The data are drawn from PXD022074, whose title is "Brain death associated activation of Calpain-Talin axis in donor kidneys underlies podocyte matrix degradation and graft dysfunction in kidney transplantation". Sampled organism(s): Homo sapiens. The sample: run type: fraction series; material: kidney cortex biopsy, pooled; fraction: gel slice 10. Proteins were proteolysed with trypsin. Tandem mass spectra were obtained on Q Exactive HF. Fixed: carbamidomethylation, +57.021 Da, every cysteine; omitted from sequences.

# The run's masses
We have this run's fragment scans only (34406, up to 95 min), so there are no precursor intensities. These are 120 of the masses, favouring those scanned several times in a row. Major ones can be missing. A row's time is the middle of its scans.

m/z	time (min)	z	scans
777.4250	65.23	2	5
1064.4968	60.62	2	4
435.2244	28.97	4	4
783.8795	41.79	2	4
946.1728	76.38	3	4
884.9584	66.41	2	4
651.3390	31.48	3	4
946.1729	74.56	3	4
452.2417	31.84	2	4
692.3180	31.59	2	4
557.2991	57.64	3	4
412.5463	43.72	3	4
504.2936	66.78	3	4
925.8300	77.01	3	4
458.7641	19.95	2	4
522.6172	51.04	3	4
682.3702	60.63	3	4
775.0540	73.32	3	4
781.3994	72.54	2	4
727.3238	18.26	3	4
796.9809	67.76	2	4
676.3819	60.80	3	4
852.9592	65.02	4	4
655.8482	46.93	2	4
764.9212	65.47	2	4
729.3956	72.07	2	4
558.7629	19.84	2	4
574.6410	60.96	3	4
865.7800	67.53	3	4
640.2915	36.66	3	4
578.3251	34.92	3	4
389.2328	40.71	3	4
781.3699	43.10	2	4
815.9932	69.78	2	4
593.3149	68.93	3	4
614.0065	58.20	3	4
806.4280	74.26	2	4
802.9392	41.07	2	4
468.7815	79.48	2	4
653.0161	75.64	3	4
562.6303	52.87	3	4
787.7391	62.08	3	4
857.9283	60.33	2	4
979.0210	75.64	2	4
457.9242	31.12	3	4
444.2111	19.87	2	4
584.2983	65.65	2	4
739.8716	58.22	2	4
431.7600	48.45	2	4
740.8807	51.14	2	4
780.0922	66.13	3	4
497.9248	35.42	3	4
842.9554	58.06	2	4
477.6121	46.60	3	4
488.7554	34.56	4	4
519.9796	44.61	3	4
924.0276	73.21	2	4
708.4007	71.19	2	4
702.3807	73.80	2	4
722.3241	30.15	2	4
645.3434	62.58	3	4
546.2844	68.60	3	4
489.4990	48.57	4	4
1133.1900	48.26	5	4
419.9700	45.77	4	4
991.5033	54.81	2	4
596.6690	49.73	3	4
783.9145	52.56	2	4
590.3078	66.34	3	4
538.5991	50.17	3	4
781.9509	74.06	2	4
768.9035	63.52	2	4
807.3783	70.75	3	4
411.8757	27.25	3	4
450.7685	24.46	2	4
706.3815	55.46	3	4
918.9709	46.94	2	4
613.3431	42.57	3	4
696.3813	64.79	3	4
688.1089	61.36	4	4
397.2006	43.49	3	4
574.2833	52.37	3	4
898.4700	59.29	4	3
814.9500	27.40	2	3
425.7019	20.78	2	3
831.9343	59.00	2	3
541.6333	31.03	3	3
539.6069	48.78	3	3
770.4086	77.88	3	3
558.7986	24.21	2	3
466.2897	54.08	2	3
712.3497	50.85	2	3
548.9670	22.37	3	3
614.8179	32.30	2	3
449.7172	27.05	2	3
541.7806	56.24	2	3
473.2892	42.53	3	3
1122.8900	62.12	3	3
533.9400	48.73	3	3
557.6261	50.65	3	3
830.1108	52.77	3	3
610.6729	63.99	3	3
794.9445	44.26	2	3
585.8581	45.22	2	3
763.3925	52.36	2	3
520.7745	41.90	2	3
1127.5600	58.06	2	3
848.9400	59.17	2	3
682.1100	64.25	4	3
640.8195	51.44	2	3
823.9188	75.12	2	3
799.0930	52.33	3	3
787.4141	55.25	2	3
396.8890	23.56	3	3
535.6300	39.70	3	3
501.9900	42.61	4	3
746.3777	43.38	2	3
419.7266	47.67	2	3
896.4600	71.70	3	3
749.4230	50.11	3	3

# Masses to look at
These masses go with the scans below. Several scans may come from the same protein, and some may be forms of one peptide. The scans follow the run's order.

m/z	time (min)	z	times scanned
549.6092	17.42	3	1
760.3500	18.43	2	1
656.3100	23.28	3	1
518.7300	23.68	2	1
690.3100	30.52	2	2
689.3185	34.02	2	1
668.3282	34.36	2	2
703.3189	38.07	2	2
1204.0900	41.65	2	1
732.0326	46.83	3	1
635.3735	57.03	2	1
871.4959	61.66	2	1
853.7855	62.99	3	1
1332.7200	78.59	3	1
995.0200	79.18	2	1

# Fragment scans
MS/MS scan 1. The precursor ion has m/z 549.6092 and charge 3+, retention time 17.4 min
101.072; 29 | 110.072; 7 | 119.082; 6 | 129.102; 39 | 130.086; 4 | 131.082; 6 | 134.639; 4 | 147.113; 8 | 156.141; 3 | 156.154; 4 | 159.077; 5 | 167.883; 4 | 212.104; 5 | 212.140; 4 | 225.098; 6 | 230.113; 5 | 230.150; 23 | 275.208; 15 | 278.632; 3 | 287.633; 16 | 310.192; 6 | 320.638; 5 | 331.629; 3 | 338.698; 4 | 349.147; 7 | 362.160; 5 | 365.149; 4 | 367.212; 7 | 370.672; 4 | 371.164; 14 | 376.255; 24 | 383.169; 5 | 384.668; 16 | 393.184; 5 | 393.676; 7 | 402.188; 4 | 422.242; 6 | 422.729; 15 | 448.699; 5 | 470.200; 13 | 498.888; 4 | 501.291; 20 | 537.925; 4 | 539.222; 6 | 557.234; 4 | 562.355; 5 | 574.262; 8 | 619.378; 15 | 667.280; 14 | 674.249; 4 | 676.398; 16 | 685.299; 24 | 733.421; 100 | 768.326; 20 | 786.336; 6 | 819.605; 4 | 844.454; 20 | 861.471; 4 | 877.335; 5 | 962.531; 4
Shortlist:
1) ASSHSSQTQGGGSVTKK [very high]
From: Prelamin-A/C (LMNA, P02545)
Marked peaks: 733.421 -> y8, 129.102 -> y1-H2O, 101.072 -> imm Q, 376.255 -> y3, 685.299 -> b7, 230.150 -> TK internal, 844.454 -> y9-NH3, 768.326 -> b8-H2O, 676.398 -> y7, 384.668 -> b8-H2O++, 619.378 -> y6, 422.729 -> y9-NH3++, 275.208 -> y2, 667.280 -> b7-H2O, 470.200 -> b5, 147.113 -> y1, 367.212 -> y8++, 110.072 -> imm H, 393.676 -> b8++, 131.082 -> a2, 786.336 -> b8, 422.242 -> y9-H2O++, 310.192 -> y6++, 225.098 -> SH internal, 539.222 -> b6-H2O, 448.699 -> b9-H2O++, 212.104 -> QT-H2O internal, 562.355 -> y5, 383.169 -> b4, 230.113 -> QT internal, 159.077 -> b2, 861.471 -> y9, 212.140 -> TK-H2O internal, 962.531 -> y10, 557.234 -> b6, 338.698 -> y7++, 130.086 -> y1-NH3

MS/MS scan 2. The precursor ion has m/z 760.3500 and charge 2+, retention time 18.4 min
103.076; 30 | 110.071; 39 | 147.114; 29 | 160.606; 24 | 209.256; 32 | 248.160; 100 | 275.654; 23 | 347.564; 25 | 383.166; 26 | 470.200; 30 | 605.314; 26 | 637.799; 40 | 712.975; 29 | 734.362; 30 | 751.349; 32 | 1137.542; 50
Relative to scan 1, this peptide measures about 127.12 Da lighter. Recurring here: that scan's b4, b5 and y1. Moved by the same mass: scan 1's y9 to 734.362 (y8 here).
Shortlist:
1) ASSHSSQTQ[Deamidated]GGGSVTK [moderate]
2) ASSHSSQ[Deamidated]TQGGGSVTK [very low]
From: Prelamin-A/C (LMNA, P02545)
Marked peaks under the best match: 248.160 -> y2, 1137.542 -> y12, 637.799 -> y13++, 110.071 -> imm H, 751.349 -> precursor-H2O++, 734.362 -> y8, 470.200 -> b5, 147.114 -> y1, 605.314 -> y7, 383.166 -> b4

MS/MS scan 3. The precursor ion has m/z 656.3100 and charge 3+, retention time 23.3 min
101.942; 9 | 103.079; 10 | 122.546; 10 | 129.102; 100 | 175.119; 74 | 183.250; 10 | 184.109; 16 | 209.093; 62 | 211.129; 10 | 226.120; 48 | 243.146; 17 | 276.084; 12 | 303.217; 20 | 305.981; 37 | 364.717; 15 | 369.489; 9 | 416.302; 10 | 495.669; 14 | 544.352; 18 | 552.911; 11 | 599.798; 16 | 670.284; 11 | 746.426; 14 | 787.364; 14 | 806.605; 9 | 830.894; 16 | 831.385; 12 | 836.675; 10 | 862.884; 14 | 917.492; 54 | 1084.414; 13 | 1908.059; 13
Shortlist:
1) NKSNEDQSM[Oxidation]GNW[Oxidation]QIKR [low]
From: Prelamin-A/C (LMNA, P02545), if the peptide is right
Marked peaks: 175.119 -> y1, 917.492 -> y7, 226.120 -> b2-NH3, 303.217 -> y2, 544.352 -> y4, 243.146 -> b2, 862.884 -> y14++, 746.426 -> y5, 670.284 -> b6-H2O, 416.302 -> y3

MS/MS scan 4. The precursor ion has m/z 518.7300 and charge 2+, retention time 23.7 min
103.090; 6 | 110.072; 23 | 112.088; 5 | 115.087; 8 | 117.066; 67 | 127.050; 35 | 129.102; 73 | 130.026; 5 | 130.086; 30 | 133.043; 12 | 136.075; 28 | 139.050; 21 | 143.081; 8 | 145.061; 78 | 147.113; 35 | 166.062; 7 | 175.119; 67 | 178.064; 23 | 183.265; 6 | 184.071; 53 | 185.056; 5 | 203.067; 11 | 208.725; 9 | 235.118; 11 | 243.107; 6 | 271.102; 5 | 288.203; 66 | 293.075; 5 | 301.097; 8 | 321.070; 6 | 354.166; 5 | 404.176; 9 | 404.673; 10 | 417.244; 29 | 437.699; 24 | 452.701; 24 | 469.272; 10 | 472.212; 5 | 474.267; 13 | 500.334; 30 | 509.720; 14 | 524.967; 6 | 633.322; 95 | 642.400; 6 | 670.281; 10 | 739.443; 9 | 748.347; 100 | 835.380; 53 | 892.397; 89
Shortlist:
1) GSGSDDTELR [very high]
From: Protein CASP (CUX1, Q13948)
Marked peaks: 748.347 -> y6, 633.322 -> y5, 892.397 -> y8, 145.061 -> b2, 175.119 -> y1, 117.066 -> a2, 288.203 -> y2, 835.380 -> y7, 184.071 -> b3-H2O, 127.050 -> b2-H2O, 417.244 -> y3, 437.699 -> y8-H2O++, 509.720 -> precursor-H2O++, 203.067 -> SD internal, 271.102 -> b4-H2O, 185.056 -> SD-H2O internal, 112.088 -> imm R-NH3

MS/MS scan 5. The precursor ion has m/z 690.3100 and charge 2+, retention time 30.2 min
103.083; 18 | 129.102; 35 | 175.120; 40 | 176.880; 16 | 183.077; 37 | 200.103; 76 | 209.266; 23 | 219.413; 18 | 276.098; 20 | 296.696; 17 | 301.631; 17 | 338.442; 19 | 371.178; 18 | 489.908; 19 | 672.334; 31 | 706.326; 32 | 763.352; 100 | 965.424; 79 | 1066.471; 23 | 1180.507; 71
Shortlist:
1) AQNTW[Oxidation]GCGNSLR [high]
From: Prelamin-A/C (LMNA, P02545)
Marked peaks: 763.352 -> y7, 965.424 -> y8, 200.103 -> b2, 1180.507 -> y10, 175.120 -> y1, 183.077 -> b2-NH3, 706.326 -> y6, 1066.471 -> y9

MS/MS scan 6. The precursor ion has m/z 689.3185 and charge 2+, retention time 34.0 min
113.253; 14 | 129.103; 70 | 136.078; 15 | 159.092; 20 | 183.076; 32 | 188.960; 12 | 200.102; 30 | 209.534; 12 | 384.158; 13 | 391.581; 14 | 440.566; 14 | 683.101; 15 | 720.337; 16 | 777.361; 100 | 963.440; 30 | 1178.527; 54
Shortlist:
1) AQNTWGCGNSLR[Methyl] [very low]
From: Prelamin-A/C (LMNA, P02545), if the peptide is right
Marked peaks: 777.361 -> y7, 1178.527 -> y10, 183.076 -> b2-NH3, 200.102 -> b2, 963.440 -> y8, 159.092 -> imm W, 720.337 -> y6

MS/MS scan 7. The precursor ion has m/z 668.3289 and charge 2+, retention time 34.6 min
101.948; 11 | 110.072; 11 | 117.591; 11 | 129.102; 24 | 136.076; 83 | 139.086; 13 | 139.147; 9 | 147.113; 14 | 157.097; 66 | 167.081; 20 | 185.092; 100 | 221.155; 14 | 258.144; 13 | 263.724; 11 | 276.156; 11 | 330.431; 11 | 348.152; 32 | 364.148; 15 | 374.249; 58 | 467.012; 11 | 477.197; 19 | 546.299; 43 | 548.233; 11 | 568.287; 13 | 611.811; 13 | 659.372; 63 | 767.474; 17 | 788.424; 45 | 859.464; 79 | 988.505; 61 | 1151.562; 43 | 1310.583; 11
Shortlist:
1) [Acetyl]-AAYEAELGDARK [high]
From: Prelamin-A/C (LMNA, P02545)
Marked peaks: 185.092 -> b2, 136.076 -> imm Y, 859.464 -> y8, 157.097 -> a2, 659.372 -> y6, 988.505 -> y9, 374.249 -> y3, 788.424 -> y7, 1151.562 -> y10, 546.299 -> y5, 348.152 -> b3, 129.102 -> y1-H2O, 167.081 -> b2-H2O, 477.197 -> b4, 364.148 -> AYE internal, 147.113 -> y1, 611.811 -> y11++, 548.233 -> b5

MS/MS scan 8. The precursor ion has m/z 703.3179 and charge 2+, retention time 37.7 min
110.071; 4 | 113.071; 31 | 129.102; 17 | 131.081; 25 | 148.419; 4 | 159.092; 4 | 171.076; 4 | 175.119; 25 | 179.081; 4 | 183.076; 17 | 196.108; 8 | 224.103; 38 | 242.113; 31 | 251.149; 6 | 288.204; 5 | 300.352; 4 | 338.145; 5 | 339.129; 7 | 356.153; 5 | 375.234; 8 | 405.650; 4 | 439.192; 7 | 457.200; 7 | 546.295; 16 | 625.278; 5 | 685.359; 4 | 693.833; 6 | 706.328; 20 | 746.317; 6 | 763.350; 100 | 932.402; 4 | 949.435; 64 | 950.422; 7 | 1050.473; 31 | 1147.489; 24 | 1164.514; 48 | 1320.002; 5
Relative to scan 5, this peptide measures about 26.02 Da heavier. Shared peaks include scan 5's y1, y6 and y7.
Shortlist:
1) [Acetyl]-AQNTWGCGNSLR [moderate]
From: Prelamin-A/C (LMNA, P02545), if the peptide is right
Marked peaks: 763.350 -> y7, 949.435 -> y8, 1164.514 -> y10, 224.103 -> b2-H2O, 1050.473 -> y9, 242.113 -> b2, 175.119 -> y1, 1147.489 -> y10-NH3, 706.328 -> y6, 546.295 -> y5, 375.234 -> y3, 339.129 -> b3-NH3, 439.192 -> b4-H2O, 457.200 -> b4, 746.317 -> y7-NH3, 288.204 -> y2, 625.278 -> b5-H2O, 356.153 -> b3, 338.145 -> b3-H2O, 932.402 -> y8-NH3, 159.092 -> imm W

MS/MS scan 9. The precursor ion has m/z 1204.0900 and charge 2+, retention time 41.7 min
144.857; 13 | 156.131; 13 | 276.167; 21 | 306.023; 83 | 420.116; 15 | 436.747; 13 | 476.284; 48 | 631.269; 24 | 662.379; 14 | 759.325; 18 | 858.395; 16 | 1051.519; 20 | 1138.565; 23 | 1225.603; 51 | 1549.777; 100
Shortlist:
1) [Acetyl]-ASASGSGAQVGGPISSGSSASSVTVTR [very low]
From: Prelamin-A/C (LMNA, P02545), if the peptide is right
Marked peaks: 1549.777 -> y17, 1225.603 -> y13, 476.284 -> y4, 631.269 -> b8, 1138.565 -> y12, 276.167 -> y2, 759.325 -> b9, 858.395 -> b10, 662.379 -> y6

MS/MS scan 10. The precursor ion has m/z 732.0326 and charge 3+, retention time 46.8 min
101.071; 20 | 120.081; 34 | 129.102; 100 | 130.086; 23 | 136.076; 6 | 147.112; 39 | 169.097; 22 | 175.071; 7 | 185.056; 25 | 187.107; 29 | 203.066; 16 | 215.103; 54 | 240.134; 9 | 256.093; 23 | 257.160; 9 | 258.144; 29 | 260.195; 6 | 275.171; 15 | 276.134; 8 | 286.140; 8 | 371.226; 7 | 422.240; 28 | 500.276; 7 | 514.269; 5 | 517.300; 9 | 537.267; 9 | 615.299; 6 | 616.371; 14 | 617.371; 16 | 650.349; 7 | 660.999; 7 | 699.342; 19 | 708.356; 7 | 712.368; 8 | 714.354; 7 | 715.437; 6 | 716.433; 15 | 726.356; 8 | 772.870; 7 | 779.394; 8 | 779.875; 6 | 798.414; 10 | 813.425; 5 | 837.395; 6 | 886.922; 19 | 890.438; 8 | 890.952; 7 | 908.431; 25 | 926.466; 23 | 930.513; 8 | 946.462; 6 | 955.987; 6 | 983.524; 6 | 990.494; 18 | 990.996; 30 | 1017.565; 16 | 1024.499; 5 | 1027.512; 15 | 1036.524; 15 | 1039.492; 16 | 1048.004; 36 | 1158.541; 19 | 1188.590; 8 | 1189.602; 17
Shortlist:
1) VDAENRLQTMKEELDFQK [very high]
From: Prelamin-A/C (LMNA, P02545)
Marked peaks: 129.102 -> y1-H2O, 215.103 -> b2, 147.112 -> y1, 1048.004 -> y17++, 120.081 -> imm F, 990.996 -> y16++ isotope, 187.107 -> a2, 258.144 -> a3, 422.240 -> y3, 908.431 -> y7, 926.466 -> b8, 130.086 -> y1-NH3, 101.071 -> imm Q, 699.342 -> b12-H2O++, 1158.541 -> b10, 886.922 -> b15++, 990.494 -> y16++, 1039.492 -> y17-NH3++, 1036.524 -> y8, 275.171 -> y2, 1027.512 -> b9, 798.414 -> b7, 257.160 -> y2-H2O, 537.267 -> y4, 286.140 -> b3, 779.394 -> y6, 890.438 -> y7-H2O, 726.356 -> precursor-NH3+++, 276.134 -> FQ internal, 650.349 -> y5, 708.356 -> b12++, 772.870 -> b13++, 946.462 -> y15-NH3++, 1024.499 -> b17++, 514.269 -> b9++

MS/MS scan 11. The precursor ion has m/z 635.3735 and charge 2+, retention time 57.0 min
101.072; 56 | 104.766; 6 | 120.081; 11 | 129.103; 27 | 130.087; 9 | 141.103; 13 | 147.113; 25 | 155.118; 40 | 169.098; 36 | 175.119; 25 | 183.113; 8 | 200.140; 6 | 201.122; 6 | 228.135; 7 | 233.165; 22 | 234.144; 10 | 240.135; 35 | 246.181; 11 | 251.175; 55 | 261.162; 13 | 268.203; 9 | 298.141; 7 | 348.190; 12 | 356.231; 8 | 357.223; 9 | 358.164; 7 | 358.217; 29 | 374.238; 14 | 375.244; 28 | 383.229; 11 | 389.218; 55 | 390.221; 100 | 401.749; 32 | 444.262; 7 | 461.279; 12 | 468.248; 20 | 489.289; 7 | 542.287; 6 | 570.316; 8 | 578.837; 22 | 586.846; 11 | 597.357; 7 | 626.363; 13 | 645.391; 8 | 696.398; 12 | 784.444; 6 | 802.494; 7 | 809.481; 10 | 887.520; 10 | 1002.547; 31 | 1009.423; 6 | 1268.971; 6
Shortlist:
1) [Delta:H(2)C(2)]-LKDLEALLNSK [moderate]
From: Prelamin-A/C (LMNA, P02545), if the peptide is right
Marked peaks: 251.175 -> b2-NH3, 1002.547 -> y9, 129.103 -> y1-H2O, 147.113 -> y1, 626.363 -> precursor-H2O++, 696.398 -> b6, 348.190 -> y3, 461.279 -> y4, 383.229 -> b3, 234.144 -> y2, 809.481 -> b7, 887.520 -> y8, 268.203 -> b2, 130.087 -> y1-NH3, 645.391 -> y6, 444.262 -> y8++, 358.164 -> DLE internal

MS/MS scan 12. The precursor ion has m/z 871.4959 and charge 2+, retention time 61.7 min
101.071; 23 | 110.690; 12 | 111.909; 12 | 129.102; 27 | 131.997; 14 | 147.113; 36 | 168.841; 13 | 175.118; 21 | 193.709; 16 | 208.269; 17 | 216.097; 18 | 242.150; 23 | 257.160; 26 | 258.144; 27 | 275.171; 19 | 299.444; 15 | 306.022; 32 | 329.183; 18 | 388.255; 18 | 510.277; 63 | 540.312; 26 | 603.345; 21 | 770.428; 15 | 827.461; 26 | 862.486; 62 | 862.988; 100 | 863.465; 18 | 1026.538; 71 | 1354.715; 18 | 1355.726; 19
Shortlist:
1) [Acetyl]-IRIDSLSAQLSQLQK [moderate]
From: Prelamin-A/C (LMNA, P02545), if the peptide is right
Marked peaks: 862.988 -> precursor-H2O++ isotope, 862.486 -> precursor-H2O++, 147.113 -> y1, 258.144 -> y2-NH3, 129.102 -> y1-H2O, 827.461 -> b7, 257.160 -> y2-H2O, 540.312 -> b4, 242.150 -> QL internal, 101.071 -> imm Q, 603.345 -> y5, 275.171 -> y2, 329.183 -> QLS internal, 388.255 -> y3, 216.097 -> SQ internal

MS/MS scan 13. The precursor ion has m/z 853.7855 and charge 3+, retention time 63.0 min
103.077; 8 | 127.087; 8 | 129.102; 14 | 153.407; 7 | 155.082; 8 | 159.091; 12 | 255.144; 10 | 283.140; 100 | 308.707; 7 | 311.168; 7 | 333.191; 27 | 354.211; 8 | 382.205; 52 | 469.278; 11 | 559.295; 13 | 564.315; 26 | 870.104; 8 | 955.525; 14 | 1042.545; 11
Shortlist:
1) [Delta:H(2)C(2)]-AGQVVTIWAAGAGATHSPPTDLVWK [low]
From: Prelamin-A/C (LMNA, P02545), if the peptide is right
Marked peaks: 283.140 -> b3, 382.205 -> b4, 333.191 -> y2, 564.315 -> b6-H2O, 955.525 -> y8, 129.102 -> y1-H2O, 159.091 -> imm W, 1042.545 -> y9, 255.144 -> a3, 127.087 -> a2, 354.211 -> a4, 155.082 -> b2

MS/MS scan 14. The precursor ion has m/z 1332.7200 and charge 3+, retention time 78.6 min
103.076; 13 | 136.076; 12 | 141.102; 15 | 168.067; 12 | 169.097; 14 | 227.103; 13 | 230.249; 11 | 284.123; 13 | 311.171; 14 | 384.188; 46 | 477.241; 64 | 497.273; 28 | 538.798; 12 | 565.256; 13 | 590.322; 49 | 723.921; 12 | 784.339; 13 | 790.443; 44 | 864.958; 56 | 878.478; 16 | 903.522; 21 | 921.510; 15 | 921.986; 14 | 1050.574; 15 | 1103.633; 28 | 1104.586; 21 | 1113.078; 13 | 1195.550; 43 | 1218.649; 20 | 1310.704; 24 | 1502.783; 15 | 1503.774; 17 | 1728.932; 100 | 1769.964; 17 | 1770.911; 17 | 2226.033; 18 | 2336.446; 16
Shortlist:
1) IPEPIKEATALFYGPAAPASGALPEGQVDSLLSIISSQR selected as M+2 [high]
From: Protein CASP (CUX1, Q13948)
Marked peaks: 1728.932 -> y16, 477.241 -> y4, 864.958 -> y16++, 590.322 -> y5, 384.188 -> PASGA internal, 790.443 -> y7, 497.273 -> PASGAL internal, 1103.633 -> y10, 1104.586 -> y22-NH3++, 903.522 -> y8, 1218.649 -> y11, 1769.964 -> b17, 1770.911 -> y35-NH3++, 141.102 -> PA-CO internal, 921.510 -> y17++, 1050.574 -> b10, 311.171 -> AAPA internal, 169.097 -> PA internal, 1113.078 -> y22++, 227.103 -> PE internal, 284.123 -> PEG internal, 136.076 -> imm Y

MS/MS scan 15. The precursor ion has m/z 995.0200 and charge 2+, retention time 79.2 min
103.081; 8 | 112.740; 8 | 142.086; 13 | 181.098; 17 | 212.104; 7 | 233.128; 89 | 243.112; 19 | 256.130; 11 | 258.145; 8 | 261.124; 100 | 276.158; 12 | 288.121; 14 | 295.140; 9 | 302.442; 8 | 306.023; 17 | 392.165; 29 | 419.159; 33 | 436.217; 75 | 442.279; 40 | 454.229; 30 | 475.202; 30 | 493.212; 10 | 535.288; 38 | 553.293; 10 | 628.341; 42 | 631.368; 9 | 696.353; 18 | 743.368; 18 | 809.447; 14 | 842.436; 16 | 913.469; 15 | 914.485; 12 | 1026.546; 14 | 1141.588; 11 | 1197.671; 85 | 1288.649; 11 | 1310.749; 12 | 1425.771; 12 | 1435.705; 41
Shortlist:
1) [Acetyl]-AFMTADLPNELIELLEK [high]
From: Clathrin heavy chain 1 (CLTC, Q00610) (or a close relative)
Marked peaks: 261.124 -> b2, 233.128 -> a2, 1197.671 -> y10, 419.159 -> MTAD internal, 454.229 -> LPNE internal, 475.202 -> b4-H2O, 392.165 -> b3, 243.112 -> b2-H2O, 696.353 -> PNELIE internal, 288.121 -> TAD internal, 1310.749 -> y11, 1425.771 -> y12, 276.158 -> y2, 493.212 -> b4, 631.368 -> y5, 258.145 -> y2-H2O, 212.104 -> PN internal

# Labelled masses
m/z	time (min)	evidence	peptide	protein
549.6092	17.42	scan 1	ASSHSSQTQGGGSVTKK	LMNA
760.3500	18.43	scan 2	ASSHSSQTQ[Deamidated]GGGSVTK (site uncertain)	LMNA
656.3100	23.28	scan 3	NKSNEDQSM[Oxidation]GNW[Oxidation]QIKR (only a guess)	LMNA, if the peptide is right
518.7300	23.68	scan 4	GSGSDDTELR	CUX1
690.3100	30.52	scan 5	AQNTW[Oxidation]GCGNSLR	LMNA
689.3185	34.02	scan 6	AQNTWGCGNSLR[Methyl] (only a guess)	LMNA, if the peptide is right
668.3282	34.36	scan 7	[Acetyl]-AAYEAELGDARK	LMNA
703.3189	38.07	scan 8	[Acetyl]-AQNTWGCGNSLR (uncertain)	LMNA, if the peptide is right
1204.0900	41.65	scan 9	[Acetyl]-ASASGSGAQVGGPISSGSSASSVTVTR (only a guess)	LMNA, if the peptide is right
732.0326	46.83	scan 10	VDAENRLQTMKEELDFQK	LMNA
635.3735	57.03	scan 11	[Delta:H(2)C(2)]-LKDLEALLNSK (uncertain)	LMNA, if the peptide is right
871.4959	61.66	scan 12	[Acetyl]-IRIDSLSAQLSQLQK (uncertain)	LMNA, if the peptide is right
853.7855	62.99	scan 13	[Delta:H(2)C(2)]-AGQVVTIWAAGAGATHSPPTDLVWK (only a guess)	LMNA, if the peptide is right
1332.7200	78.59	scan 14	IPEPIKEATALFYGPAAPASGALPEGQVDSLLSIISSQR selected as M+2	CUX1
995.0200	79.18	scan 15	[Acetyl]-AFMTADLPNELIELLEK	CLTC (or a close relative)

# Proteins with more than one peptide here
- Scans 1, 2, 5, 7 and 10: 5 peptides of Prelamin-A/C (LMNA, P02545). These scans cover residues 79-90, 191-208, 402-418 and 516-527 of its 664 residues. Scans 3, 6, 8, 9, 11, 12 and 13 may belong here too.
- Scans 4 and 14: 2 peptides of Protein CASP (CUX1, Q13948). These scans cover residues 471-509 and 561-570 of its 678 residues.